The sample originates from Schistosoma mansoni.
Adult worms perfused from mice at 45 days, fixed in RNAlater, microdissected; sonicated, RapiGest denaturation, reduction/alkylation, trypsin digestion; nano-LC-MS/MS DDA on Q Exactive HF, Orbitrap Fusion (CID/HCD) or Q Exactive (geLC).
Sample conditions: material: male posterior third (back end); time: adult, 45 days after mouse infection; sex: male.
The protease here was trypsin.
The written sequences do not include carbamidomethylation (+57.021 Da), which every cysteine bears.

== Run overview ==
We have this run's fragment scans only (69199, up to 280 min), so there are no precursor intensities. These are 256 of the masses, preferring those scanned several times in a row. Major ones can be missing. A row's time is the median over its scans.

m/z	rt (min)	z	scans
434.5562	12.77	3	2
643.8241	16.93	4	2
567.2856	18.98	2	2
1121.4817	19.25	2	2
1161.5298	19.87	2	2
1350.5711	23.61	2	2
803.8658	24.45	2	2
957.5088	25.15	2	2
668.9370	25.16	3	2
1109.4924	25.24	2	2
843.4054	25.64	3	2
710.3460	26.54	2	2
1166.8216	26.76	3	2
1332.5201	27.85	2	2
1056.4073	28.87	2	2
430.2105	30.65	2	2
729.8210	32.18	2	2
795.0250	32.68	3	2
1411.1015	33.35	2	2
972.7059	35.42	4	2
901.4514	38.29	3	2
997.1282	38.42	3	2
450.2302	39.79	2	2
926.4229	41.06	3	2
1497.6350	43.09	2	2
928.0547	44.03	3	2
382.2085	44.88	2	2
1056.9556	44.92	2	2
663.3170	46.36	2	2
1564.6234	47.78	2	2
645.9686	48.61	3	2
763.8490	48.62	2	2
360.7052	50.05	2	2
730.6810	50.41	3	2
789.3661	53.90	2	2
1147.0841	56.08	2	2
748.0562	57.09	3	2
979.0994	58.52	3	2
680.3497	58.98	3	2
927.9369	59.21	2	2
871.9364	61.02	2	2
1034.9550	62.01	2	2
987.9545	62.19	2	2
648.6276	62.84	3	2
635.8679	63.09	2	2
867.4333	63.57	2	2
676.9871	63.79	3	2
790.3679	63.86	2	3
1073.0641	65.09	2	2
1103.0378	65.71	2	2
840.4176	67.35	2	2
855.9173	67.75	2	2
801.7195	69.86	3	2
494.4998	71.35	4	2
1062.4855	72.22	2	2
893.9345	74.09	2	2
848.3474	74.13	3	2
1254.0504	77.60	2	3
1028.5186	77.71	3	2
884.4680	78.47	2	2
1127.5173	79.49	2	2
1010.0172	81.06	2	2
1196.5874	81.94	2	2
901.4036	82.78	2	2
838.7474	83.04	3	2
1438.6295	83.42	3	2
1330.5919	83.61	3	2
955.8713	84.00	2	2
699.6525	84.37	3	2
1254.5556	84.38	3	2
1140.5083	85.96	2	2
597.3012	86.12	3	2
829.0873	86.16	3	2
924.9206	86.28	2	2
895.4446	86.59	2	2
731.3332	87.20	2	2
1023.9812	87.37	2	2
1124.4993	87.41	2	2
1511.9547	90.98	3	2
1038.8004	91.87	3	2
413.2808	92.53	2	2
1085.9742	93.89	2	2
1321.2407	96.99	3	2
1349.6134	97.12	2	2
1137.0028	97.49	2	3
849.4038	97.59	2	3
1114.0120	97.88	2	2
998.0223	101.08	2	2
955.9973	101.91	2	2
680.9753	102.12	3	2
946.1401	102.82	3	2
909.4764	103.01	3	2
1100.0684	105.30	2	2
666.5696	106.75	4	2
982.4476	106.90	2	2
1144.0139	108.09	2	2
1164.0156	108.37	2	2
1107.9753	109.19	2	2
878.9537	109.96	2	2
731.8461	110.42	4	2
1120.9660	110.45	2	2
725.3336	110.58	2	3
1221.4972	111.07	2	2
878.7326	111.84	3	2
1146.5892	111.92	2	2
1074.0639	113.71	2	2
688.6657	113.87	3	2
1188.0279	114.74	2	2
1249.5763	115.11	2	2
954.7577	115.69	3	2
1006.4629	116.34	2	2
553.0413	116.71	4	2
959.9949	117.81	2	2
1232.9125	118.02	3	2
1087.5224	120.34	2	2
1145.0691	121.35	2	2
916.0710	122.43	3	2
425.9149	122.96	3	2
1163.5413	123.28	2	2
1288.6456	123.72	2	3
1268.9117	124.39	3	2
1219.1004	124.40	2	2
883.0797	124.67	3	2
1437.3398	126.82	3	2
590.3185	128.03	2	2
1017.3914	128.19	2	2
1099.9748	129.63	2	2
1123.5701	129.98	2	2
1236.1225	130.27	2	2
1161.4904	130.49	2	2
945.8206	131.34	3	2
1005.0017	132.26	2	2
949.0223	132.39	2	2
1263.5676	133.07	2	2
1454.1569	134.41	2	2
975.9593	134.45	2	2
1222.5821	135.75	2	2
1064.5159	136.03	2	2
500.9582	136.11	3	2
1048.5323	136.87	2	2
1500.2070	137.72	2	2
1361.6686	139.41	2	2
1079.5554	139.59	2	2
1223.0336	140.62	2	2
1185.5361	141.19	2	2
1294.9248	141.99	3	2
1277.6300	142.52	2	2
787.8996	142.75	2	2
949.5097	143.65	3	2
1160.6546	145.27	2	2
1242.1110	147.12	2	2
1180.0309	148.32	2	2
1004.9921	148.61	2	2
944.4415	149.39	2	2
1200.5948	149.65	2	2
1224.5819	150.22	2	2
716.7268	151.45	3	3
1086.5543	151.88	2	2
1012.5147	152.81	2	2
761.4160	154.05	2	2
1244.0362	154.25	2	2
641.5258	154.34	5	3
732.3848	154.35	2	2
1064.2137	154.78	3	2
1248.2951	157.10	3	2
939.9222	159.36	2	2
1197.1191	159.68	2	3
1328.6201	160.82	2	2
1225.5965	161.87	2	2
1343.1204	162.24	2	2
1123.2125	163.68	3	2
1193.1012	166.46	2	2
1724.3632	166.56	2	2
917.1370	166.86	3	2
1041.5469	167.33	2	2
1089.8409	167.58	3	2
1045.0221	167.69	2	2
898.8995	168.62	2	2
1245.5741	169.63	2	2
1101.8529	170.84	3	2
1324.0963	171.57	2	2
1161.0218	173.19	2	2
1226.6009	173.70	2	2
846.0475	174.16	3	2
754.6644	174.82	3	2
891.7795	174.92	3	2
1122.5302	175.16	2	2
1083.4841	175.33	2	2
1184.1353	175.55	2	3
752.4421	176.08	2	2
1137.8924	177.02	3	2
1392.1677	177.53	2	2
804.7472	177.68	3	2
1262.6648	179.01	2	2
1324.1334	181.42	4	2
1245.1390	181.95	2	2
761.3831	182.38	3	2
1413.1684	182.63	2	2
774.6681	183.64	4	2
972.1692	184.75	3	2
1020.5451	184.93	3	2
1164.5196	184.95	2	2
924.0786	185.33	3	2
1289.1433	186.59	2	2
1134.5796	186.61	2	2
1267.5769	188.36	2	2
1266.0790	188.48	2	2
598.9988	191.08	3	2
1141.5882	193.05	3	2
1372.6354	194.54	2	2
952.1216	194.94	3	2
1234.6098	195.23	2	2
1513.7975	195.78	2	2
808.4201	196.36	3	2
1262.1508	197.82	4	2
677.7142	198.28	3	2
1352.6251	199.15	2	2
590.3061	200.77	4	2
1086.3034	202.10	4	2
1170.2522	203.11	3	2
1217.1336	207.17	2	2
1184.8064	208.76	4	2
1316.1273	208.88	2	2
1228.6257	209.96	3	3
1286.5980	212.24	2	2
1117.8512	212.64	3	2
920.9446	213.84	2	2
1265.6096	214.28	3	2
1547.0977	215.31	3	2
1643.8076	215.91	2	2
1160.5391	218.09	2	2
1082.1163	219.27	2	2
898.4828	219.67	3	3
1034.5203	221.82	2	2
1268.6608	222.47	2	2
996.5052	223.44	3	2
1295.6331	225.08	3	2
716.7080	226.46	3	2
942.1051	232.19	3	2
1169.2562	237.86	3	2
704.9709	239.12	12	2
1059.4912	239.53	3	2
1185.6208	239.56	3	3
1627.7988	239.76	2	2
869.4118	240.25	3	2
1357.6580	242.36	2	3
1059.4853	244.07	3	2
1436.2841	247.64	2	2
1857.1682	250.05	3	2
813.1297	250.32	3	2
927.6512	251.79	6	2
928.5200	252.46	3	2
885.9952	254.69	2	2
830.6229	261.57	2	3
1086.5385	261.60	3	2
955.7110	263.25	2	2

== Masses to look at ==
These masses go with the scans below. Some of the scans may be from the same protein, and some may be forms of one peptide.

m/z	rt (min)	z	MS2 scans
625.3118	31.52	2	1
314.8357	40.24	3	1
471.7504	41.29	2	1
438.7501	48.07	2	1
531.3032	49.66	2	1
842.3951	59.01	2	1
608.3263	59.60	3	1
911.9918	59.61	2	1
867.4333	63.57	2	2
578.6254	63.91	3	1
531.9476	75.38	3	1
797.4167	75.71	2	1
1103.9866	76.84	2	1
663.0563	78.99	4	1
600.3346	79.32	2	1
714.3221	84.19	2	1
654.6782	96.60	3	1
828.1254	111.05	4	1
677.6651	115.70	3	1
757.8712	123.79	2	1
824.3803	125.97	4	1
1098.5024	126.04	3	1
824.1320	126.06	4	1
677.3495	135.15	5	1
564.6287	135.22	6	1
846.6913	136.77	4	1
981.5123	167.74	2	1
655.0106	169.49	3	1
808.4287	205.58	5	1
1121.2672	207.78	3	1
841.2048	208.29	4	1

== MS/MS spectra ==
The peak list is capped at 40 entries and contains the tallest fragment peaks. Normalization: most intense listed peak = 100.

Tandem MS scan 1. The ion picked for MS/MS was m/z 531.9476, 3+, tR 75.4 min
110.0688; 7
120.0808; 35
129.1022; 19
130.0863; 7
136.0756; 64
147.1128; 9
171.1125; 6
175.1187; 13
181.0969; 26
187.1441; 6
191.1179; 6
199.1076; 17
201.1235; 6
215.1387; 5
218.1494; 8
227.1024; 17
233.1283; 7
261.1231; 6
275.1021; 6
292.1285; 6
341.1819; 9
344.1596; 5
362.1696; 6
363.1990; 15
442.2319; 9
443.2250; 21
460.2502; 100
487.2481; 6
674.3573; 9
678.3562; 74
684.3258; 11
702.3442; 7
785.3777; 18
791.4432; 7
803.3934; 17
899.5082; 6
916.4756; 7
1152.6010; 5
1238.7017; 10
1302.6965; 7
Assigned peaks: 175.1187 [y1 +R] | 363.1990 [y3 +ST] | 460.2502 [y4 +P] | 678.3562 [y6 +FA] | 791.4432 [y7 +I] | 1152.6010 [y10 +PYT] | 199.1076 [b2 +TP] | 442.2319 [b4 +DK] | 702.3442 [b6 +PY] | 803.3934 [b7 +T] | 916.4756 [b8 +I] | 443.2250 [y4-NH3] | 181.0969 [b2-H2O] | 785.3777 [b7-H2O] | 171.1125 [a2] | 187.1441 [internal TI-CO] | 215.1387 [internal TI] | 233.1283 [internal PY-CO] | 261.1231 [internal PY] | 341.1819 [internal PDK] | 344.1596 [internal PYT-H2O] | 362.1696 [internal PYT] | 120.0808 [immonium F] | 136.0756 [immonium Y]
Potential peptides:
#1 TPDKPYTIFAPSTR (0.99)

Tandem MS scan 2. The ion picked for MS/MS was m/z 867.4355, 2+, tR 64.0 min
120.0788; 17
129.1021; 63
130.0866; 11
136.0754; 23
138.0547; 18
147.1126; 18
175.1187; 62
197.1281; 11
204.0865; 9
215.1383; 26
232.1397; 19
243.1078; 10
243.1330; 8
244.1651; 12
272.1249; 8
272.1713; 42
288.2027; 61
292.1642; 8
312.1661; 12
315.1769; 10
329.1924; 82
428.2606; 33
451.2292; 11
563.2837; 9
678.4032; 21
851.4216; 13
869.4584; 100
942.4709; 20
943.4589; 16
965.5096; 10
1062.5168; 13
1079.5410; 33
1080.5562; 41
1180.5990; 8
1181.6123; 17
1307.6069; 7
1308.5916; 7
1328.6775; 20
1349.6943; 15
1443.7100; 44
Assigned peaks: 175.1187 [y1 +R] | 232.1397 [y2 +G] | 329.1924 [y3 +P] | 428.2606 [y4 +V] | 678.4032 [y6 +HI] | 965.5096 [y9 +SAE] | 1180.5990 [y11 +TN] | 292.1642 [b2 +YK] | 312.1661 [y3-NH3] | 451.2292 [internal AEHI] | 120.0788 [immonium F] | 136.0754 [immonium Y]
Potential peptides:
#1 YKDFTNSAEHIVPGR (0.90)
#2 KYDFTNSAEHIVPGR (0.05)
The order of two neighbouring residues is in doubt.

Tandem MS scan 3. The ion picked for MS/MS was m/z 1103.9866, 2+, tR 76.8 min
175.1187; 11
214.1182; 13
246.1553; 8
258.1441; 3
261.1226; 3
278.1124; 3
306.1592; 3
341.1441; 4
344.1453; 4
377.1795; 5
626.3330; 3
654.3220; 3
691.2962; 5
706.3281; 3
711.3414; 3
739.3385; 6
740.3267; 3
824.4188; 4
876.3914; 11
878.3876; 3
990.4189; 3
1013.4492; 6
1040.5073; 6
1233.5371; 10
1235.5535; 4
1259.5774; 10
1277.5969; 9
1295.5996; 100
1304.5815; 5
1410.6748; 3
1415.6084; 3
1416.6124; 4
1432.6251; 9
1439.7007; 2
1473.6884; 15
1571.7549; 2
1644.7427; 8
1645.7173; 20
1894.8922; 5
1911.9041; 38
Assigned peaks: 175.1187 [y1 +R] | 739.3385 [y5] | 876.3914 [y6 +H] | 1013.4492 [y7 +H] | 1233.5371 [y9 +GY] | 1304.5815 [y10 +A] | 1432.6251 [y11 +Q] | 214.1182 [b2 +VN] | 377.1795 [b3 +Y] | 1415.6084 [y11-NH3] | 341.1441 [internal PDQ] | 1416.6124 [y11-NH3+i]
Potential peptides:
#1 VNYANPDQAGYHHCAFWR picked at isotope +1 (0.98)

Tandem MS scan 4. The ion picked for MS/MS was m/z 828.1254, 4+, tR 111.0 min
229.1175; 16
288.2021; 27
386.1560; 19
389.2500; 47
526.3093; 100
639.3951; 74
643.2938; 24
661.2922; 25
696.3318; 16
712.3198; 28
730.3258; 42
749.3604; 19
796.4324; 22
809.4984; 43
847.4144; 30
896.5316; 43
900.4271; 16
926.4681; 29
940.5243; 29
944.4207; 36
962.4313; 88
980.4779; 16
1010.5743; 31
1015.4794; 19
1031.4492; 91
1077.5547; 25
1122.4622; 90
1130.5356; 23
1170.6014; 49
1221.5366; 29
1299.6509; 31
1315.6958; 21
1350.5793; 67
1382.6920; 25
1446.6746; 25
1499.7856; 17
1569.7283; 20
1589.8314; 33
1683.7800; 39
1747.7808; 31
Assigned peaks: 288.2021 [y2 +IR] | 389.2500 [y3 +T] | 526.3093 [y4 +H] | 639.3951 [y5 +I] | 809.4984 [y7 +GI] | 896.5316 [y8 +S] | 1010.5743 [y9 +N] | 1170.6014 [y10 +C] | 1299.6509 [y11 +E] | 1446.6746 [y12 +M[Oxidation]] | 1747.7808 [y15 +DAD] | 980.4779 [y17(2+) +LV] | 847.4144 [b8] | 962.4313 [b9 +D] | 1122.4622 [b10 +C] | 1221.5366 [b11 +V] | 1350.5793 [b12 +E] | 1382.6920 [y12-CH4SO] | 1683.7800 [y15-CH4SO] | 386.1560 [b3-H2O] | 643.2938 [b6-H2O] | 730.3258 [b7-H2O] | 944.4207 [b9-H2O] | 229.1175 [internal VE]
Potential peptides:
#1 EHHGTVSVDCVELVDADM[Oxidation]ECNSGIIHTIR (0.99)

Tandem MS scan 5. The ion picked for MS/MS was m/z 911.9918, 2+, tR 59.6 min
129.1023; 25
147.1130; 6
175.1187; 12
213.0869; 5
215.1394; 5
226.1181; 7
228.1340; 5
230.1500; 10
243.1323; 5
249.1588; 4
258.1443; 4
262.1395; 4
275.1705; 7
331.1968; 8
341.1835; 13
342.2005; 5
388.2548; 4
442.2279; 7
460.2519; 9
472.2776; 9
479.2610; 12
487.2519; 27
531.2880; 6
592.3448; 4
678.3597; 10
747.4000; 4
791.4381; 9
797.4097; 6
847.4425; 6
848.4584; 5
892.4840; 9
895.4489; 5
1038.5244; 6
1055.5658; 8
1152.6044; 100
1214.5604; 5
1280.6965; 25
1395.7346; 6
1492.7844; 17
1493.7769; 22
Against scan 1, this peptide measures about 229.15 Da heavier. Recurring here: that scan's y1, y4, y6, y7 and y10.
Assigned peaks: 175.1187 [y1 +R] | 460.2519 [y4 +PST] | 531.2880 [y5 +A] | 678.3597 [y6 +F] | 791.4381 [y7 +I] | 892.4840 [y8 +T] | 1055.5658 [y9 +Y] | 1152.6044 [y10 +P] | 1280.6965 [y11 +K] | 1395.7346 [y12 +D] | 1492.7844 [y13 +P] | 797.4097 [y14(2+) +T] | 230.1500 [b2 +TK] | 331.1968 [b3 +T] | 1038.5244 [y9-NH3] | 213.0869 [internal PD] | 215.1394 [internal TI] | 341.1835 [internal PDK] | 442.2279 [internal KTPD] | 1493.7769 [y13+i]
Potential peptides:
#1 TKTPDKPYTIFAPSTR (0.99)

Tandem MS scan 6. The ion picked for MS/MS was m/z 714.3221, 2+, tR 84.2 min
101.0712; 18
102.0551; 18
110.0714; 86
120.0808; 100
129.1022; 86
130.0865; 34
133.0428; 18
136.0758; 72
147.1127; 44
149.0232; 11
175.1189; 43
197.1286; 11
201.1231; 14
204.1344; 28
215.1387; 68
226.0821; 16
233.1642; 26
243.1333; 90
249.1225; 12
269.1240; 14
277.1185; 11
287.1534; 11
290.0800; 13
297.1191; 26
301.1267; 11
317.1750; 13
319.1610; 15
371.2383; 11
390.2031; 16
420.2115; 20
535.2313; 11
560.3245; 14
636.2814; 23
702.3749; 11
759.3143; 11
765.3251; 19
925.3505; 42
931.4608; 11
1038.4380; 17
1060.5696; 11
Assigned peaks: 147.1127 [y1 +K] | 204.1344 [y2 +G] | 319.1610 [y3 +N[Deamidated]] | 420.2115 [y4 +T] | 535.2313 [y5 +D] | 636.2814 [y6 +T] | 765.3251 [y7 +E] | 925.3505 [y8 +C] | 1038.4380 [y9 +L] | 243.1333 [b2 +LE] | 390.2031 [b3 +F] | 129.1022 [y1-H2O] | 130.0865 [y1-NH3] | 215.1387 [a2] | 249.1225 [internal EF-CO] | 277.1185 [internal EF] | 290.0800 [internal CE] | 102.0551 [immonium E] | 120.0808 [immonium F] | 133.0428 [immonium C(cam)]
Potential peptides:
#1 LEFLCETDTN[Deamidated]GK (0.99)

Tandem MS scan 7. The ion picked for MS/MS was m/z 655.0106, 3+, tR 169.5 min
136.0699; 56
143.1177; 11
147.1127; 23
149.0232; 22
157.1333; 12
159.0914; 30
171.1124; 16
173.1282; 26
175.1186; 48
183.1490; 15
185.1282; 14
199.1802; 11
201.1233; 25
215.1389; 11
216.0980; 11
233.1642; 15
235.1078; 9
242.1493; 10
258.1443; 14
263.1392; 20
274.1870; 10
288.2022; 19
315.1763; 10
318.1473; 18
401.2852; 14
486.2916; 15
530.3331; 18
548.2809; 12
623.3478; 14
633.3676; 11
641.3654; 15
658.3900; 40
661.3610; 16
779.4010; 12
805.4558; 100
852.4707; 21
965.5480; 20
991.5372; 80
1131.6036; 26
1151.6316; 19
Assigned peaks: 147.1127 [y1 +K] | 201.1233 [y2-NH3] | 852.4707 [b8-H2O]
Potential peptides:
#1 SSILNLLESNPETQAFAK picked at isotope +1 (0.25)

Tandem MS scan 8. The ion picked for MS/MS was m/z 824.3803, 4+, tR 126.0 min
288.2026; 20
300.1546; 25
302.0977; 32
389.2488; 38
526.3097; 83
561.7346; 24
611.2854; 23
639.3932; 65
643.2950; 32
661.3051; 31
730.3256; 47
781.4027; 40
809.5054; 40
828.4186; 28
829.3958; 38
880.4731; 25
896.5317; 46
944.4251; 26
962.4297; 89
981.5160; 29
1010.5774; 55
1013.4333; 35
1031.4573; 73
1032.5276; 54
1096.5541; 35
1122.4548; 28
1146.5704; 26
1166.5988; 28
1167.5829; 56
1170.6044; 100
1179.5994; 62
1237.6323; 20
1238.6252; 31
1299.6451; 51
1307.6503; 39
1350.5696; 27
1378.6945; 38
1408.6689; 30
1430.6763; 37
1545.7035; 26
Assigned peaks: 288.2026 [y2 +IR] | 389.2488 [y3 +T] | 526.3097 [y4 +H] | 639.3932 [y5 +I] | 809.5054 [y7 +GI] | 896.5317 [y8 +S] | 1010.5774 [y9 +N] | 1170.6044 [y10 +C] | 1299.6451 [y11 +E] | 1430.6763 [y12 +M] | 1545.7035 [y13 +D] | 661.3051 [b6] | 962.4297 [b9 +SVD] | 1122.4548 [b10 +C] | 561.7346 [b10(2+)] | 1350.5696 [b12 +VE] | 643.2950 [b6-H2O] | 730.3256 [b7-H2O] | 829.3958 [b8-H2O] | 944.4251 [b9-H2O] | 302.0977 [internal DAD]
Potential peptides:
#1 EHHGTVSVDCVELVDADMECNSGIIHTIR picked at isotope +1 (0.99)

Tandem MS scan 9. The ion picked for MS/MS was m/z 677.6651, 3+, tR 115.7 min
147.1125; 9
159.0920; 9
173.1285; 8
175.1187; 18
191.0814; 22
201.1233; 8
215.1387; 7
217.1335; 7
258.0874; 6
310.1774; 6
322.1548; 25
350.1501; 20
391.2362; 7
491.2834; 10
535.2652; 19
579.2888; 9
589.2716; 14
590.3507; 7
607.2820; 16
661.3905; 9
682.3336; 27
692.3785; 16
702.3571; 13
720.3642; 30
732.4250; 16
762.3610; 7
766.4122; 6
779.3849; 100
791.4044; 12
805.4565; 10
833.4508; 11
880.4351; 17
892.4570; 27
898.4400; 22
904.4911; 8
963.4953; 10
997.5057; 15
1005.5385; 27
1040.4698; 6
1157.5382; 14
Assigned peaks: 175.1187 [y1 +R] | 535.2652 [y4 +TMQ] | 682.3336 [y5 +F] | 779.3849 [y6 +P] | 880.4351 [y7 +T] | 1040.4698 [y8 +C] | 607.2820 [b6] | 720.3642 [b7 +I] | 833.4508 [b8 +I] | 904.4911 [b9 +A] | 762.3610 [y6-NH3] | 589.2716 [b6-H2O] | 702.3571 [b7-H2O] | 579.2888 [a6] | 805.4565 [a8] | 173.1285 [internal SI-CO] | 201.1233 [internal SI]
Potential peptides:
#1 LPDGHSIIASCTPFTMQR (0.99)

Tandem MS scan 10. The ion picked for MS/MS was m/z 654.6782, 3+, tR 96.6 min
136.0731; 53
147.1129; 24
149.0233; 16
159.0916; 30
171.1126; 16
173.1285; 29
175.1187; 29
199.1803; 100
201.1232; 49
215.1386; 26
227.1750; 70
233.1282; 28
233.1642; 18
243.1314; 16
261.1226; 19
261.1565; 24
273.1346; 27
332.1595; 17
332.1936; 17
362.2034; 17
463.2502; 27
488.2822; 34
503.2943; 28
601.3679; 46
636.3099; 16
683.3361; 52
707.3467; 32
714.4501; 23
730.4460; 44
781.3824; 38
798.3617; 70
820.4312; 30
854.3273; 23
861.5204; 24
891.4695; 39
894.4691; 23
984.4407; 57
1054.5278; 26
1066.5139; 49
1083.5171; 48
Assigned peaks: 147.1129 [y1 +K] | 891.4695 [y8] | 781.3824 [y14(2+)] | 894.4691 [y16(2+) +IL] | 201.1232 [y2-NH3] | 1054.5278 [b10-NH3]
Potential peptides:
#1 SSILNLLESNPETQAFAK (0.60)

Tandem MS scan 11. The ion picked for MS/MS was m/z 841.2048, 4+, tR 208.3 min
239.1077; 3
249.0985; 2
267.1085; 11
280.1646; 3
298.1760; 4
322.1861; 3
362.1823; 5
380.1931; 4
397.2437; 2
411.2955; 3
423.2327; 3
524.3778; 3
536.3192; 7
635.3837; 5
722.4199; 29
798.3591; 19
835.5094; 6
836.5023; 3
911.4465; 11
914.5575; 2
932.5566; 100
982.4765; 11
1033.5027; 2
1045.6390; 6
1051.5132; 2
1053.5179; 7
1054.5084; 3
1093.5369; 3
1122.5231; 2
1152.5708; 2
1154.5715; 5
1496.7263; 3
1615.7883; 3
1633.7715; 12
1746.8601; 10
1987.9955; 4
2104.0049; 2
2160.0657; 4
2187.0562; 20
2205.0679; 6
Assigned peaks: 322.1861 [y2 +FR] | 423.2327 [y3 +T] | 536.3192 [y4 +I] | 635.3837 [y5 +V] | 722.4199 [y6 +S] | 835.5094 [y7 +L] | 932.5566 [y8 +P] | 1045.6390 [y9 +I] | 267.1085 [b2 +HE] | 380.1931 [b3 +I] | 798.3591 [b7] | 911.4465 [b8 +L] | 982.4765 [b9 +A] | 1053.5179 [b10 +A] | 1154.5715 [b11 +T] | 1987.9955 [b19] | 914.5575 [y8-H2O] | 249.0985 [b2-H2O] | 362.1823 [b3-H2O] | 1615.7883 [b16-NH3] | 2187.0562 [b21-NH3] | 1093.5369 [b21-H2O(2+)] | 280.1646 [internal PLS-H2O] | 298.1760 [internal PLS] | 397.2437 [internal PLSV]
Potential peptides:
#1 HEITTTDLAATNGVAHIIEDTLIPLSVITFR (0.99)

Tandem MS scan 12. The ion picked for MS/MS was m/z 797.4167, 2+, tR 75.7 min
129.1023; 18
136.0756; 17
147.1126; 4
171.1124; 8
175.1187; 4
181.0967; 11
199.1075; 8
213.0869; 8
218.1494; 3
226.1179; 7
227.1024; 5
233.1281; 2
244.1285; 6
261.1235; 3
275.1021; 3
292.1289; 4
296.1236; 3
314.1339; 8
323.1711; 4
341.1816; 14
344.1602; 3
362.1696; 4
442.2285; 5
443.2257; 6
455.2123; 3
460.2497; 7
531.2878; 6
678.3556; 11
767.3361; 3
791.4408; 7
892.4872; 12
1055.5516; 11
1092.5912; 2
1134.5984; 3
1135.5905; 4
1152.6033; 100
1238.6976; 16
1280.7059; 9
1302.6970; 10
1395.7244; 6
The same neutral mass as scan 1, in a different charge state and at about the same time. Recurring here: scan 1's b2, b4, y1, y4, y6, y7 and y10.
Assigned peaks: 175.1187 [y1 +R] | 460.2497 [y4 +PST] | 531.2878 [y5 +A] | 678.3556 [y6 +F] | 791.4408 [y7 +I] | 892.4872 [y8 +T] | 1055.5516 [y9 +Y] | 1152.6033 [y10 +P] | 1280.7059 [y11 +K] | 1395.7244 [y12 +D] | 199.1075 [b2 +TP] | 314.1339 [b3 +D] | 442.2285 [b4 +K] | 443.2257 [y4-NH3] | 181.0967 [b2-H2O] | 296.1236 [b3-H2O] | 171.1124 [a2] | 213.0869 [internal PD] | 233.1281 [internal PY-CO] | 244.1285 [internal DK] | 261.1235 [internal PY] | 341.1816 [internal PDK] | 344.1602 [internal PYT-H2O] | 362.1696 [internal PYT] | 136.0756 [immonium Y]
Potential peptides:
#1 TPDKPYTIFAPSTR (0.99)

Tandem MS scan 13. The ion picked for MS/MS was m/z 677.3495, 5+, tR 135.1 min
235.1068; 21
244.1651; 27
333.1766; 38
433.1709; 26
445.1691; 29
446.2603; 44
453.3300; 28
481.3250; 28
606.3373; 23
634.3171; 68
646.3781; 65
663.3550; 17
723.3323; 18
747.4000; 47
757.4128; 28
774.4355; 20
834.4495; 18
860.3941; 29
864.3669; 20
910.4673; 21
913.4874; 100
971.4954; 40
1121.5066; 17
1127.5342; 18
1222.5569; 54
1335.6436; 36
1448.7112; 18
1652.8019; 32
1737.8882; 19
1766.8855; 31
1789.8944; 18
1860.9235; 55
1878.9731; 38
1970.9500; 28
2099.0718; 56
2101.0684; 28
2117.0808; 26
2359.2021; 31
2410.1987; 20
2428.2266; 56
Assigned peaks: 333.1766 [y3 +GEK] | 446.2603 [y4 +L] | 646.3781 [y6 +SL] | 774.4355 [y7 +Q] | 606.3373 [b6] | 1652.8019 [b15] | 1878.9731 [b17 +LI] | 2117.0808 [b19 +HT] | 2359.2021 [b21 +LE] | 757.4128 [y7-NH3] | 2099.0718 [b19-H2O] | 2428.2266 [b22-H2O]
Potential peptides:
#1 IAANHVLLNQHCSGHLIHTLESYQSLLGEK (0.90)
Further peaks fit a co-eluting peptide: RKPVPGYDISFLITNFHTEQMSK [z=4] - 481.3250 [b4] | 723.3323 [y6] | 860.3941 [y7] | 913.4874 [b8] | 1121.5066 [y9] | 1222.5569 [y10] | 1335.6436 [y11] | 1448.7112 [y12]

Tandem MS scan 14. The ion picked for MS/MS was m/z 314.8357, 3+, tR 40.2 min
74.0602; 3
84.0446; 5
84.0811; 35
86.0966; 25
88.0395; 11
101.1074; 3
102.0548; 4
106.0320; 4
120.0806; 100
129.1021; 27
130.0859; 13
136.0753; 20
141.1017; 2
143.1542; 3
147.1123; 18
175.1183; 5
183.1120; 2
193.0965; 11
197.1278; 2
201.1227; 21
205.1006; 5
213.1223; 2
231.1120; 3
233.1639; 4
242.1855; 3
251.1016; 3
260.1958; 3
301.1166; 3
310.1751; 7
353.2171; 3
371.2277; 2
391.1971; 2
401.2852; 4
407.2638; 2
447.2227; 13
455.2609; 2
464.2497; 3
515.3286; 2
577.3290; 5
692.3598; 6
Assigned peaks: 147.1123 [y1 +K] | 74.0602 [y1(2+)] | 310.1751 [y2 +Y] | 242.1855 [b2 +KL] | 371.2277 [b3 +E] | 129.1021 [y1-H2O] | 130.0859 [y1-NH3] | 353.2171 [b3-H2O] | 101.1074 [a1] | 84.0446 [immonium E-H2O] | 84.0811 [immonium K-NH3] | 86.0966 [immonium L/I] | 88.0395 [immonium D] | 102.0548 [immonium E] | 120.0806 [immonium F] | 136.0753 [immonium Y]
Potential peptides:
#1 KLEFDYK (0.90)

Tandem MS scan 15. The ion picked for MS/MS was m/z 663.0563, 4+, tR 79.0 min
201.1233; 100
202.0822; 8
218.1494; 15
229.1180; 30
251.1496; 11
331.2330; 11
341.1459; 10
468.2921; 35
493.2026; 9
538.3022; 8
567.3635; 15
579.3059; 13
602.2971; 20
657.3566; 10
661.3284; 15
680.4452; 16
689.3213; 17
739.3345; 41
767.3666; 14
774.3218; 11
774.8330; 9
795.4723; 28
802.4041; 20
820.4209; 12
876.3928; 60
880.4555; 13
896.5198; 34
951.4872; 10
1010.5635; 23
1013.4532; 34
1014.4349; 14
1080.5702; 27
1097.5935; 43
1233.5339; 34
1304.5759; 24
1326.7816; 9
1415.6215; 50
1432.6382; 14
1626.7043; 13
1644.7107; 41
Assigned peaks: 579.3059 [y4] | 739.3345 [y5 +C] | 876.3928 [y6 +H] | 1013.4532 [y7 +H] | 1233.5339 [y9 +GY] | 1304.5759 [y10 +A] | 1432.6382 [y11 +Q] | 1644.7107 [y13 +PD] | 201.1233 [b2 +IS] | 657.3566 [b6] | 820.4209 [b7 +Y] | 1626.7043 [y13-H2O] | 802.4041 [b7-H2O] | 341.1459 [internal PDQ]
Potential peptides:
#1 ISDKVNYANPDQAGYHHCAFWR (0.99)
Further peaks fit a co-eluting peptide: DLSNTDLVHIAK [z=2] - 218.1494 [y2] | 229.1180 [b2] | 331.2330 [y3] | 468.2921 [y4] | 567.3635 [y5] | 680.4452 [y6] | 795.4723 [y7] | 896.5198 [y8] | 1010.5635 [y9] | 1097.5935 [y10]

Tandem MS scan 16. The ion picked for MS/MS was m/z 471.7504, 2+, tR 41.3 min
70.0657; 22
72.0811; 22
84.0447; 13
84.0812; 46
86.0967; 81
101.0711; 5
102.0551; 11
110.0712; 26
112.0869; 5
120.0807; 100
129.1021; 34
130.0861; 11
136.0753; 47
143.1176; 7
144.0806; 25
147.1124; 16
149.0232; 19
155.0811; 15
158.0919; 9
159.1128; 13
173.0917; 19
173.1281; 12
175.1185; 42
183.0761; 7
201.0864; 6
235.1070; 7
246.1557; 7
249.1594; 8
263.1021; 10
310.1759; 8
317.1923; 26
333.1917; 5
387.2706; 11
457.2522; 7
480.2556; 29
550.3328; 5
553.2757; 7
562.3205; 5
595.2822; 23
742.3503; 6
Assigned peaks: 147.1124 [y1 +K] | 310.1759 [y2 +Y] | 129.1021 [y1-H2O] | 130.0861 [y1-NH3] | 84.0447 [immonium E-H2O] | 84.0812 [immonium K-NH3] | 86.0967 [immonium L/I] | 102.0551 [immonium E] | 120.0807 [immonium F] | 136.0753 [immonium Y]
Potential peptides:
#1 KLEFDYK (0.85)
Further peaks fit a co-eluting peptide: EAFDYAAR [z=2] - 175.1185 [y1] | 201.0864 [b2] | 246.1557 [y2] | 317.1923 [y3] | 480.2556 [y4] | 595.2822 [y5] | 742.3503 [y6]

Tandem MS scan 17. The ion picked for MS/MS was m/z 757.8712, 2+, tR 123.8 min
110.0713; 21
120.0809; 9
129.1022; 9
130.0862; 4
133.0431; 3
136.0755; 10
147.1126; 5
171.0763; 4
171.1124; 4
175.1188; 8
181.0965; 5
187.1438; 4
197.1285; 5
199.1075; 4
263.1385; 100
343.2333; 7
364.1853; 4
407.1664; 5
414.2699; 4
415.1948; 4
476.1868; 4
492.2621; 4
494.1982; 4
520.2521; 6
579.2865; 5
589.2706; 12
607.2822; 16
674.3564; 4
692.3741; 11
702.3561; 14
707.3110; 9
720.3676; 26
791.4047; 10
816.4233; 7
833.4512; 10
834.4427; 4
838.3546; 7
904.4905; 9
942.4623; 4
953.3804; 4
Against scan 9, this peptide measures about 516.25 Da lighter. The peaks in common include that scan's b6, b7, b8 and b9. Shifted by that mass: scan 9's y6 to 263.1385 (y2 here), y7 to 364.1853 (y3 here).
Assigned peaks: 263.1385 [y2 +PF] | 364.1853 [y3 +T] | 520.2521 [b5] | 607.2822 [b6 +S] | 720.3676 [b7 +I] | 833.4512 [b8 +I] | 904.4905 [b9 +A] | 589.2706 [b6-H2O] | 702.3561 [b7-H2O] | 579.2865 [a6] | 692.3741 [a7] | 171.1124 [internal TP-CO] | 181.0965 [internal TP-H2O] | 199.1075 [internal TP] | 407.1664 [internal PDGH] | 494.1982 [internal PDGHS] | 110.0713 [immonium H] | 120.0809 [immonium F] | 133.0431 [immonium C(cam)]
Potential peptides:
#1 LPDGHSIIASCTPF (0.99)

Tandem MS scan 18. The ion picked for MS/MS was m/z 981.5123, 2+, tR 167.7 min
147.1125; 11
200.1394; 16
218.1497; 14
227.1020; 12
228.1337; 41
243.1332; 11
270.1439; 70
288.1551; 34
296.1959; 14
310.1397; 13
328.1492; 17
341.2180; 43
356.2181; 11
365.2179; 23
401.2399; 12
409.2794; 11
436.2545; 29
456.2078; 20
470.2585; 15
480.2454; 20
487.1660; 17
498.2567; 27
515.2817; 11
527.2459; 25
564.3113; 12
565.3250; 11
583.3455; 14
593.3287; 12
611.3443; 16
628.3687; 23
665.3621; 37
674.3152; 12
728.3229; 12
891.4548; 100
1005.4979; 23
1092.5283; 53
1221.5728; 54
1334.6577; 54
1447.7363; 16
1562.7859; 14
Assigned peaks: 147.1125 [y1 +K] | 218.1497 [y2 +A] | 365.2179 [y3 +F] | 436.2545 [y4 +A] | 564.3113 [y5 +Q] | 665.3621 [y6 +T] | 891.4548 [y8 +PE] | 1005.4979 [y9 +N] | 1092.5283 [y10 +S] | 1221.5728 [y11 +E] | 1334.6577 [y12 +L] | 1447.7363 [y13 +L] | 288.1551 [b3 +SSI] | 401.2399 [b4 +L] | 515.2817 [b5 +N] | 628.3687 [b6 +L] | 200.1394 [y2-H2O] | 270.1439 [b3-H2O] | 498.2567 [b5-NH3] | 611.3443 [b6-NH3] | 227.1020 [internal PE] | 228.1337 [internal LN] | 243.1332 [internal LE] | 310.1397 [internal PET-H2O] | 328.1492 [internal PET] | 341.2180 [internal ILN] | 356.2181 [internal LLE] | 456.2078 [internal PETQ] | 470.2585 [internal NLLE] | 527.2459 [internal PETQA] | 674.3152 [internal PETQAF]
Potential peptides:
#1 SSILNLLESNPETQAFAK (0.99)

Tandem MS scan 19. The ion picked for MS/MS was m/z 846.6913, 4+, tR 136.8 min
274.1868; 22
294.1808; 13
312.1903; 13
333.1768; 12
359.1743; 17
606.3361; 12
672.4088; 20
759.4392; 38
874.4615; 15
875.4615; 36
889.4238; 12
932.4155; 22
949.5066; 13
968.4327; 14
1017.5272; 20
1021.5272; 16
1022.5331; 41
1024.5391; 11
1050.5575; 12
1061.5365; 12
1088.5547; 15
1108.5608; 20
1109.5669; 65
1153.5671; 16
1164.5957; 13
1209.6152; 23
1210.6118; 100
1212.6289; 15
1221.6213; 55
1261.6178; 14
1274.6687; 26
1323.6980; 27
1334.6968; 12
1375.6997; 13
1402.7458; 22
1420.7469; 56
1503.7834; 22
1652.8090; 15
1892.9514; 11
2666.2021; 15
Assigned peaks: 333.1768 [y3 +GEK] | 1024.5391 [y9] | 1153.5671 [y10 +E] | 606.3361 [b6] | 1652.8090 [b15] | 1017.5272 [b27(3+)]
Potential peptides:
#1 IAANHVLLNQHCSGHLIHTLESYQSLLGEK picked at isotope +1 (0.55)

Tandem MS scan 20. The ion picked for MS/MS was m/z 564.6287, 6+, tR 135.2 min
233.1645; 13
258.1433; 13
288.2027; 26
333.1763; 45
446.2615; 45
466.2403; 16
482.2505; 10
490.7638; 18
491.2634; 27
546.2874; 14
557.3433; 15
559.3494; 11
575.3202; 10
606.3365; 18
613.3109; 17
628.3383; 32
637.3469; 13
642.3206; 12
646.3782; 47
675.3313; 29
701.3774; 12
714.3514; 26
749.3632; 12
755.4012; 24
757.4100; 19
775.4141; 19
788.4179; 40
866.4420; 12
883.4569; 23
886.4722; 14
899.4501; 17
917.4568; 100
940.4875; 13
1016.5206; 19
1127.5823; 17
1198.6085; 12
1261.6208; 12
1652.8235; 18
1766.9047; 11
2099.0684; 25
Same neutral mass as scan 13, in a different charge state and at about the same time. Shared peaks include that scan's b6, b15, y3, y4 and y6.
Assigned peaks: 333.1763 [y3 +GEK] | 446.2615 [y4 +L] | 559.3494 [y5 +L] | 646.3782 [y6 +S] | 606.3365 [b6] | 1652.8235 [b15] | 883.4569 [b16(2+) +L] | 258.1433 [y2-H2O] | 757.4100 [y7-NH3] | 749.3632 [b14-H2O(2+)] | 2099.0684 [b19-H2O]
Potential peptides:
#1 IAANHVLLNQHCSGHLIHTLESYQSLLGEK (0.60)

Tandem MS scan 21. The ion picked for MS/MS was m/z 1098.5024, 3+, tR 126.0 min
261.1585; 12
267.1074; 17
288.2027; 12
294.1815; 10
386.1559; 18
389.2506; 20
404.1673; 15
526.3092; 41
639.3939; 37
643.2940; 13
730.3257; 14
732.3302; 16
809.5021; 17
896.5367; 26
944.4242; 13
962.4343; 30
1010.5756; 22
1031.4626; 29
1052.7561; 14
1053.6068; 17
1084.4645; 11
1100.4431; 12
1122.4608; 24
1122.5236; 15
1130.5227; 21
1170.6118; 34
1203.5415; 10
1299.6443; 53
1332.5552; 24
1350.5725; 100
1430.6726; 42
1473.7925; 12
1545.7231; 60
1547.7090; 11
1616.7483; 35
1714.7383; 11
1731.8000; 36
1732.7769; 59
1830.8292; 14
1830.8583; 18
Against scan 4, this peptide measures about 15.99 Da lighter. Recurring here: that scan's y3, y4, y5, y7, y8, y9, y10 and y11. Shifted by that mass: scan 4's y12 to 1430.6726, y15 to 1731.8000.
Assigned peaks: 288.2027 [y2 +IR] | 389.2506 [y3 +T] | 526.3092 [y4 +H] | 639.3939 [y5 +I] | 809.5021 [y7 +GI] | 896.5367 [y8 +S] | 1010.5756 [y9 +N] | 1170.6118 [y10 +C] | 1299.6443 [y11 +E] | 1430.6726 [y12 +M] | 1545.7231 [y13 +D] | 1616.7483 [y14 +A] | 1731.8000 [y15 +D] | 1830.8583 [y16 +V] | 267.1074 [b2 +EH] | 404.1673 [b3 +H] | 962.4343 [b9] | 1122.4608 [b10 +C] | 1350.5725 [b12 +VE] | 732.3302 [b13(2+) +L] | 1714.7383 [y15-NH3] | 386.1559 [b3-H2O] | 643.2940 [b6-H2O] | 730.3257 [b7-H2O] | 944.4242 [b9-H2O] | 1332.5552 [b12-H2O]
Potential peptides:
#1 EHHGTVSVDCVELVDADMECNSGIIHTIR (0.99)

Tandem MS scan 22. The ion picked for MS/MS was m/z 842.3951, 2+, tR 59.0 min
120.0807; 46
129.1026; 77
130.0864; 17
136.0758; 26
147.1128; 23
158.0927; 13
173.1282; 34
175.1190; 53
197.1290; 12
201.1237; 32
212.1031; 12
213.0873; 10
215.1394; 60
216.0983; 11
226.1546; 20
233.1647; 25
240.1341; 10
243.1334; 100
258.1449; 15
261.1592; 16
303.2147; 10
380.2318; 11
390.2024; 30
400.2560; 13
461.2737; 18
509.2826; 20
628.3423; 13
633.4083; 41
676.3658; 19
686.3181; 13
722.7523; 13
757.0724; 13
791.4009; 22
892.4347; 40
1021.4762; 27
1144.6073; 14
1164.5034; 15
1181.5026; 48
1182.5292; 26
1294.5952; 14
Against scan 6, the neutral mass is about 256.15 Da heavier. Shared peaks include that scan's b2, b3 and y1. Moved by the same mass: scan 6's y4 to 676.3658 (y6 here), y6 to 892.4347 (y8 here), y7 to 1021.4762 (y9 here), y8 to 1181.5026 (y10 here), y9 to 1294.5952 (y11 here).
Assigned peaks: 147.1128 [y1 +K] | 461.2737 [y4 +GKE] | 676.3658 [y6 +TN] | 791.4009 [y7 +D] | 892.4347 [y8 +T] | 1021.4762 [y9 +E] | 1181.5026 [y10 +C] | 1294.5952 [y11 +L] | 243.1334 [b2 +LE] | 390.2024 [b3 +F] | 129.1026 [y1-H2O] | 130.0864 [y1-NH3] | 258.1449 [y2-H2O] | 1164.5034 [y10-NH3] | 215.1394 [a2] | 216.0983 [internal TN] | 233.1647 [internal FL-CO] | 261.1592 [internal FL] | 120.0807 [immonium F]
Potential peptides:
#1 LEFLCETDTNGKEK (0.99)

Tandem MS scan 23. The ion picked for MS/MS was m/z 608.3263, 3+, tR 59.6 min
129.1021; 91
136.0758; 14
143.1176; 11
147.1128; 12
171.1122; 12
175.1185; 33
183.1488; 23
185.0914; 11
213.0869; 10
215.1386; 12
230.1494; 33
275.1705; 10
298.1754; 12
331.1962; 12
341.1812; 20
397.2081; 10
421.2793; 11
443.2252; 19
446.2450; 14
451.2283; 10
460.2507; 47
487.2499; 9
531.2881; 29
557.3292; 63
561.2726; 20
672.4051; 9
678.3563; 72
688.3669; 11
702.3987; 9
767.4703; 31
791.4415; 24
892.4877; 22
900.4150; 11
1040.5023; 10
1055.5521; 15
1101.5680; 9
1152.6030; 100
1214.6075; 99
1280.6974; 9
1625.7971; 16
The same neutral mass as scan 5, at another charge and at about the same time. Shared peaks include that scan's y4, y5, y6, y7, y8, y9, y10 and y11.
Assigned peaks: 175.1185 [y1 +R] | 460.2507 [y4 +PST] | 531.2881 [y5 +A] | 678.3563 [y6 +F] | 791.4415 [y7 +I] | 892.4877 [y8 +T] | 1055.5521 [y9 +Y] | 1152.6030 [y10 +P] | 1280.6974 [y11 +K] | 230.1494 [b2 +TK] | 331.1962 [b3 +T] | 443.2252 [y4-NH3] | 185.0914 [internal PS] | 213.0869 [internal PD] | 215.1386 [internal TI] | 341.1812 [internal PDK] | 136.0758 [immonium Y]
Potential peptides:
#1 TKTPDKPYTIFAPSTR (0.99)

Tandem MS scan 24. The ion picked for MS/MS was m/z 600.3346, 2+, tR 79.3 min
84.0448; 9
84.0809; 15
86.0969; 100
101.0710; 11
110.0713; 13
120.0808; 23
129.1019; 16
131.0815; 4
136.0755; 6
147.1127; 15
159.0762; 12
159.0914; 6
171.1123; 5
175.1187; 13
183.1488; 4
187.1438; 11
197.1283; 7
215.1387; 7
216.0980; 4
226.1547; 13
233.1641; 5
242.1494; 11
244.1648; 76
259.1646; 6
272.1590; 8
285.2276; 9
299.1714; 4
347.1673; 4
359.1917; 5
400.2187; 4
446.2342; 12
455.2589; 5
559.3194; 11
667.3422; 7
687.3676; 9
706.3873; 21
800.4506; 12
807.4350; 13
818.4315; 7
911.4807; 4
Assigned peaks: 147.1127 [y1 +K] | 244.1648 [y2 +P] | 359.1917 [y3 +D] | 687.3676 [y6 +NTL] | 800.4506 [y7 +L] | 159.0762 [b2 +TG] | 272.1590 [b3 +L] | 400.2187 [b4 +Q] | 129.1019 [y1-H2O] | 226.1547 [y2-H2O] | 911.4807 [y8-NH3] | 131.0815 [a2] | 171.1123 [internal GL] | 187.1438 [internal TL-CO] | 197.1283 [internal TL-H2O] | 215.1387 [internal TL] | 216.0980 [internal NT] | 242.1494 [internal LQ] | 299.1714 [internal GLQ] | 84.0448 [immonium Q-NH3] | 84.0809 [immonium K-NH3] | 86.0969 [immonium L/I] | 101.0710 [immonium Q]
Potential peptides:
#1 TGLQLNTLDPK (0.99)

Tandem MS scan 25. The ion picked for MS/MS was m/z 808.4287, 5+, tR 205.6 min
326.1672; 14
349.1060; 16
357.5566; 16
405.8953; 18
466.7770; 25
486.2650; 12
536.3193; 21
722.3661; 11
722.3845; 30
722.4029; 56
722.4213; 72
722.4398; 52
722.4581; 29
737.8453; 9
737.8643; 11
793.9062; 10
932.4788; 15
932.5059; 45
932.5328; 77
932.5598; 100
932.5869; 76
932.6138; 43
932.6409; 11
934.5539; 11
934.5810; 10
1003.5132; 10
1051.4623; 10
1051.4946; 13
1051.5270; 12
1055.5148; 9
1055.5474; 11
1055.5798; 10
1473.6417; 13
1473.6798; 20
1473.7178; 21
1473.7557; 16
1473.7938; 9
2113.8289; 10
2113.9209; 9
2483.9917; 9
Against scan 11, this peptide measures about 676.32 Da heavier. Shared peaks include scan 11's y4, y6 and y8.
Assigned peaks: 536.3193 [y4] | 722.4213 [y6 +SV] | 932.5598 [y8 +PL] | 466.7770 [y8(2+)] | 1055.5474 [b9] | 1473.7178 [b13] | 793.9062 [b14(2+) +L]
Potential peptides:
#1 TIFGEKHEITTTDLAATN[Deamidated]GVAHIIEDTLIPLSVITFR (0.55)
#2 TIFGEKHEITTTDLAATNGVAHIIEDTLIPLSVITFR picked at isotope +1 (0.05)
The extra dalton could be deamidation or an isotope peak.

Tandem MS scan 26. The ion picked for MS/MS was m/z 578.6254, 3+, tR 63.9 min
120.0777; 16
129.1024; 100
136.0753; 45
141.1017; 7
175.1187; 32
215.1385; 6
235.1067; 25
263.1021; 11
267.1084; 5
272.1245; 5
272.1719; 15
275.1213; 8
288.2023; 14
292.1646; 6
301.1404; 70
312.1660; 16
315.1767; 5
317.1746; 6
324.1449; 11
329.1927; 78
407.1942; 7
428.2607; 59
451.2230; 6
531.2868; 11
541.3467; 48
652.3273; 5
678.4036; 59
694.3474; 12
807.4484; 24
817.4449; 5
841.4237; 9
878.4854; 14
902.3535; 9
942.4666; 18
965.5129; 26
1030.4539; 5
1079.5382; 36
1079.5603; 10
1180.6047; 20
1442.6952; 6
Same neutral mass as scan 2, at another charge and at about the same time. Recurring here: that scan's b2, y1, y3, y4, y6, y9 and y11.
Assigned peaks: 175.1187 [y1 +R] | 329.1927 [y3 +PG] | 428.2607 [y4 +V] | 541.3467 [y5 +I] | 678.4036 [y6 +H] | 807.4484 [y7 +E] | 878.4854 [y8 +A] | 965.5129 [y9 +S] | 1079.5603 [y10 +N] | 1180.6047 [y11 +T] | 1442.6952 [y13 +DF] | 292.1646 [b2 +YK] | 407.1942 [b3 +D] | 312.1660 [y3-NH3] | 235.1067 [internal DF-CO] | 263.1021 [internal DF] | 267.1084 [internal EH] | 136.0753 [immonium Y]
Potential peptides:
#1 YKDFTNSAEHIVPGR (0.99)

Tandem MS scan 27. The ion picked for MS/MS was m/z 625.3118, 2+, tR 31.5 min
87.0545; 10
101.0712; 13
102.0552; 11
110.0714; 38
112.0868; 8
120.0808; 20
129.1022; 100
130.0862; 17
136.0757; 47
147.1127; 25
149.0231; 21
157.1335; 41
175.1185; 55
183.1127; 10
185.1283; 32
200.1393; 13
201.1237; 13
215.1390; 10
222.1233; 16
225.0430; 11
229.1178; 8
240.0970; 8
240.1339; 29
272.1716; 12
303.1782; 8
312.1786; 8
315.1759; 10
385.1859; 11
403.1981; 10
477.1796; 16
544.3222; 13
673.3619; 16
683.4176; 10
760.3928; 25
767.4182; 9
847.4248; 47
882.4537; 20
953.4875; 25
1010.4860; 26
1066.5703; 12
Assigned peaks: 175.1185 [y1 +R] | 303.1782 [y2 +Q] | 544.3222 [y4 +QL] | 673.3619 [y5 +E] | 760.3928 [y6 +S] | 847.4248 [y7 +S] | 1010.4860 [y8 +Y] | 240.1339 [b2 +[Gln->pyro-Glu]-QK] | 403.1981 [b3 +Y] | 222.1233 [b2-H2O] | 385.1859 [b3-H2O] | 101.0712 [immonium Q] | 102.0552 [immonium E] | 112.0868 [immonium R-NH3] | 136.0757 [immonium Y]
Potential peptides:
#1 [Gln->pyro-Glu]-QKYSSEQLQR (0.99)

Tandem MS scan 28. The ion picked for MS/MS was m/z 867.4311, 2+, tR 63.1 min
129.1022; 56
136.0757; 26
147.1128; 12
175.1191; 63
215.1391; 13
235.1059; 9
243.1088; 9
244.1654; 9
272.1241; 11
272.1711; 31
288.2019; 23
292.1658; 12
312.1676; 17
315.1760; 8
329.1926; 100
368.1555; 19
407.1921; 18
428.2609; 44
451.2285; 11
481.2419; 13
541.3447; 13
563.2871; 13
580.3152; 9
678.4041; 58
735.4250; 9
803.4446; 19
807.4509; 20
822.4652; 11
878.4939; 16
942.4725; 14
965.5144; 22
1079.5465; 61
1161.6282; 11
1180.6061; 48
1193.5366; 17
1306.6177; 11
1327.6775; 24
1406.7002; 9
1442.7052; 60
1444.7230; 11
Same neutral mass as scan 26, at another charge. The peaks in common include scan 26's y5, y6, y7, y8, y9, y10, y11 and y13.
Assigned peaks: 175.1191 [y1 +R] | 329.1926 [y3 +PG] | 428.2609 [y4 +V] | 541.3447 [y5 +I] | 678.4041 [y6 +H] | 807.4509 [y7 +E] | 878.4939 [y8 +A] | 965.5144 [y9 +S] | 1079.5465 [y10 +N] | 1180.6061 [y11 +T] | 1327.6775 [y12 +F] | 1442.7052 [y13 +D] | 292.1658 [b2 +YK] | 407.1921 [b3 +D] | 1193.5366 [b10] | 1306.6177 [b11 +I] | 312.1676 [y3-NH3] | 451.2285 [internal AEHI] | 136.0757 [immonium Y]
Potential peptides:
#1 YKDFTNSAEHIVPGR (0.98)

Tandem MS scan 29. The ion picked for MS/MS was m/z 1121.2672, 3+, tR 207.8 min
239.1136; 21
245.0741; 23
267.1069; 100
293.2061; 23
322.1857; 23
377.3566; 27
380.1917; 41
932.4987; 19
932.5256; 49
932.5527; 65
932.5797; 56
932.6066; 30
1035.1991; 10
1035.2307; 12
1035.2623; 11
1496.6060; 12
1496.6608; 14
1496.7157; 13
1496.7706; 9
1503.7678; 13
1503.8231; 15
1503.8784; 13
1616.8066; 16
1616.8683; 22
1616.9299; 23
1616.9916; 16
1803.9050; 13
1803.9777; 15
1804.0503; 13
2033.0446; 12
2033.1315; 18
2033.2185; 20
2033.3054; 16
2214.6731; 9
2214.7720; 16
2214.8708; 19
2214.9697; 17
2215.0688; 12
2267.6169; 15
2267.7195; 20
The same neutral mass as scan 11, in a different charge state. Recurring here: scan 11's b2, b3, y2 and y8.
Assigned peaks: 322.1857 [y2 +FR] | 932.5527 [y8] | 1503.8231 [y13] | 1616.9299 [y14 +I] | 267.1069 [b2 +HE] | 380.1917 [b3 +I] | 239.1136 [a2]
Potential peptides:
#1 HEITTTDLAATNGVAHIIEDTLIPLSVITFR (0.60)

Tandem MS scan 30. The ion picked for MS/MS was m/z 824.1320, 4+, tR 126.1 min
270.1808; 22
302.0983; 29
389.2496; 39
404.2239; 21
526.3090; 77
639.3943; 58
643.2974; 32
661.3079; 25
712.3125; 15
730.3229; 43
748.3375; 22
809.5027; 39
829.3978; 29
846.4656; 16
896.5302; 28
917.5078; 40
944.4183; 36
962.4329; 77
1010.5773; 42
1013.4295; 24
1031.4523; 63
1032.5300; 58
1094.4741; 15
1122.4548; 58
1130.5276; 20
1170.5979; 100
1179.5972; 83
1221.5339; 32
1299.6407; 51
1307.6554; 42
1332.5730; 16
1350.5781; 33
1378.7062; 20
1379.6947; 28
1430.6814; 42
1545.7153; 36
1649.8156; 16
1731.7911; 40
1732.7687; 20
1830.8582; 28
Same neutral mass as scan 21, at another charge and at about the same time. Shared peaks include scan 21's y8, y9, y10, y11, y12, y13, y15 and y16.
Assigned peaks: 389.2496 [y3 +TIR] | 526.3090 [y4 +H] | 639.3943 [y5 +I] | 809.5027 [y7 +GI] | 896.5302 [y8 +S] | 1010.5773 [y9 +N] | 1170.5979 [y10 +C] | 1299.6407 [y11 +E] | 1430.6814 [y12 +M] | 1545.7153 [y13 +D] | 1731.7911 [y15 +DA] | 1830.8582 [y16 +V] | 661.3079 [b6] | 748.3375 [b7 +S] | 962.4329 [b9 +VD] | 1122.4548 [b10 +C] | 1221.5339 [b11 +V] | 1350.5781 [b12 +E] | 643.2974 [b6-H2O] | 730.3229 [b7-H2O] | 829.3978 [b8-H2O] | 944.4183 [b9-H2O] | 1332.5730 [b12-H2O] | 1094.4741 [a10] | 302.0983 [internal DAD]
Potential peptides:
#1 EHHGTVSVDCVELVDADMECNSGIIHTIR (0.98)

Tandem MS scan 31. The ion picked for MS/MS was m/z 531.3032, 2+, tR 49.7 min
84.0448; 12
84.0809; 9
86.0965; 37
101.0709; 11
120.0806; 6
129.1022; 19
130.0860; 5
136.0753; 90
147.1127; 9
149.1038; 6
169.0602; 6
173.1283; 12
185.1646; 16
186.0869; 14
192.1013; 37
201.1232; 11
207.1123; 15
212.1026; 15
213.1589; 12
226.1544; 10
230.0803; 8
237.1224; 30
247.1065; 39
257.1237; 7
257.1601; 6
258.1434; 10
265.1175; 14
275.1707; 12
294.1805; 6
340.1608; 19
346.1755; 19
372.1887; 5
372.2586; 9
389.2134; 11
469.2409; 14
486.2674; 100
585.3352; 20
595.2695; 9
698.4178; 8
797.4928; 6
Assigned peaks: 147.1127 [y1 +K] | 275.1707 [y2 +Q] | 389.2134 [y3 +N] | 486.2674 [y4 +P] | 585.3352 [y5 +V] | 698.4178 [y6 +I] | 797.4928 [y7 +V] | 265.1175 [b2 +YT] | 129.1022 [y1-H2O] | 130.0860 [y1-NH3] | 257.1601 [y2-H2O] | 258.1434 [y2-NH3] | 372.1887 [y3-NH3] | 469.2409 [y4-NH3] | 247.1065 [b2-H2O] | 346.1755 [b3-H2O] | 237.1224 [a2] | 173.1283 [internal TV-CO] | 185.1646 [internal VI-CO] | 201.1232 [internal TV] | 212.1026 [internal PN] | 213.1589 [internal VI] | 340.1608 [internal PNQ] | 84.0448 [immonium Q-NH3] | 84.0809 [immonium K-NH3] | 86.0965 [immonium L/I] | 101.0709 [immonium Q] | 136.0753 [immonium Y]
Potential peptides:
#1 YTVIVPNQK (0.99)

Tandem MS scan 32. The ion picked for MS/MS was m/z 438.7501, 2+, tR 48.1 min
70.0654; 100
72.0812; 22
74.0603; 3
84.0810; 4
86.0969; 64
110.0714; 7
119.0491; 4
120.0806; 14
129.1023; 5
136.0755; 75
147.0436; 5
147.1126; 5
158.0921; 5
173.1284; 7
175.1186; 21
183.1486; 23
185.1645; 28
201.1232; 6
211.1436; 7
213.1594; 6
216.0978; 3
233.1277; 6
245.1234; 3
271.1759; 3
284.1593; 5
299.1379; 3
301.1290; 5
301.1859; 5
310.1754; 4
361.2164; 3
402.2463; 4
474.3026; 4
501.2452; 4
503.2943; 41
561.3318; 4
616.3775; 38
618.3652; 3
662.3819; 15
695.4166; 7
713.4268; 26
Assigned peaks: 175.1186 [y1 +R] | 402.2463 [y3 +NI] | 503.2943 [y4 +T] | 616.3775 [y5 +L] | 713.4268 [y6 +P] | 158.0921 [y1-NH3] | 271.1759 [y2-NH3] | 695.4166 [y6-H2O] | 233.1277 [a2] | 183.1486 [internal PL-CO] | 211.1436 [internal PL] | 216.0978 [internal TN] | 70.0654 [immonium P] | 74.0603 [immonium T] | 86.0969 [immonium L/I] | 136.0755 [immonium Y]
Potential peptides:
#1 YPLTNIR (0.99)
Further peaks fit a co-eluting peptide: LVTSLVSR [z=2] - 213.1594 [b2] | 361.2164 [y3] | 474.3026 [y4] | 561.3318 [y5] | 662.3819 [y6]

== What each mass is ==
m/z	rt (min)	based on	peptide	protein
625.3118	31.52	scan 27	[Gln->pyro-Glu]-QKYSSEQLQR	Gynecophoral canal protein (A0A3Q0KVH0)
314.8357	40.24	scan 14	KLEFDYK	Gynecophoral canal protein (A0A3Q0KVH0)
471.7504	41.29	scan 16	KLEFDYK	Gynecophoral canal protein (A0A3Q0KVH0)
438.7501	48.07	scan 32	YPLTNIR	Gynecophoral canal protein (A0A3Q0KVH0)
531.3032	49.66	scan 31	YTVIVPNQK	Gynecophoral canal protein (A0A3Q0KVH0)
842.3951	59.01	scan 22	LEFLCETDTNGKEK	Gynecophoral canal protein (A0A3Q0KVH0)
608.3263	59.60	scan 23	TKTPDKPYTIFAPSTR	Gynecophoral canal protein (A0A3Q0KVH0)
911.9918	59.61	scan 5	TKTPDKPYTIFAPSTR	Gynecophoral canal protein (A0A3Q0KVH0)
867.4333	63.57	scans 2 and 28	YKDFTNSAEHIVPGR	Gynecophoral canal protein (A0A3Q0KVH0)
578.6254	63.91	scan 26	YKDFTNSAEHIVPGR	Gynecophoral canal protein (A0A3Q0KVH0)
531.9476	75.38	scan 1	TPDKPYTIFAPSTR	Gynecophoral canal protein (A0A3Q0KVH0)
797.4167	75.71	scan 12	TPDKPYTIFAPSTR	Gynecophoral canal protein (A0A3Q0KVH0)
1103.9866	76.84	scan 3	VNYANPDQAGYHHCAFWR picked at isotope +1	Gynecophoral canal protein (A0A3Q0KVH0)
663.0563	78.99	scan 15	ISDKVNYANPDQAGYHHCAFWR	Gynecophoral canal protein (A0A3Q0KVH0)
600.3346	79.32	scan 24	TGLQLNTLDPK	Gynecophoral canal protein (A0A3Q0KVH0)
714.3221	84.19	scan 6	LEFLCETDTN[Deamidated]GK	Gynecophoral canal protein (A0A3Q0KVH0)
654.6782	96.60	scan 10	SSILNLLESNPETQAFAK (uncertain)	Gynecophoral canal protein (A0A3Q0KVH0), if the peptide is right
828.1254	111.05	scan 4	EHHGTVSVDCVELVDADM[Oxidation]ECNSGIIHTIR	Gynecophoral canal protein (A0A3Q0KVH0)
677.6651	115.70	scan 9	LPDGHSIIASCTPFTMQR	Gynecophoral canal protein (A0A3Q0KVH0)
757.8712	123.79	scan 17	LPDGHSIIASCTPF	Gynecophoral canal protein (A0A3Q0KVH0)
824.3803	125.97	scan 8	EHHGTVSVDCVELVDADMECNSGIIHTIR picked at isotope +1	Gynecophoral canal protein (A0A3Q0KVH0)
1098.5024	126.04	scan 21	EHHGTVSVDCVELVDADMECNSGIIHTIR	Gynecophoral canal protein (A0A3Q0KVH0)
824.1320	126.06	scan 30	EHHGTVSVDCVELVDADMECNSGIIHTIR	Gynecophoral canal protein (A0A3Q0KVH0)
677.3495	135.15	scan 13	IAANHVLLNQHCSGHLIHTLESYQSLLGEK	Gynecophoral canal protein (A0A3Q0KVH0)
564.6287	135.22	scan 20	IAANHVLLNQHCSGHLIHTLESYQSLLGEK (uncertain)	Gynecophoral canal protein (A0A3Q0KVH0), if the peptide is right
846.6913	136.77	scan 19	IAANHVLLNQHCSGHLIHTLESYQSLLGEK picked at isotope +1 (uncertain)	Gynecophoral canal protein (A0A3Q0KVH0), if the peptide is right
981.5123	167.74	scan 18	SSILNLLESNPETQAFAK	Gynecophoral canal protein (A0A3Q0KVH0)
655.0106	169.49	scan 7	SSILNLLESNPETQAFAK picked at isotope +1 (only a guess)	Gynecophoral canal protein (A0A3Q0KVH0), if the peptide is right
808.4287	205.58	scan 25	TIFGEKHEITTTDLAATN[Deamidated]GVAHIIEDTLIPLSVITFR (uncertain)	Gynecophoral canal protein (A0A3Q0KVH0), if the peptide is right
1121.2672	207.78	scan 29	HEITTTDLAATNGVAHIIEDTLIPLSVITFR (uncertain)	Gynecophoral canal protein (A0A3Q0KVH0), if the peptide is right
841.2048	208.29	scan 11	HEITTTDLAATNGVAHIIEDTLIPLSVITFR	Gynecophoral canal protein (A0A3Q0KVH0)

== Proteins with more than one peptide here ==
- Scans 1, 2, 3, 4, 5, 6, 8, 9, 11, 12, 13, 14, 15, 16, 17, 18, 21, 22, 23, 24, 26, 27, 28, 30, 31 and 32: 18 peptides of Gynecophoral canal protein (A0A3Q0KVH0). These scans cover residues 35-74, 78-84, 142-157, 162-176, 184-194, 202-237, 242-259, 278-286, 293-346 and 357-387 of its 760 residues. Scans 7, 10, 19, 20, 25 and 29 may belong here too.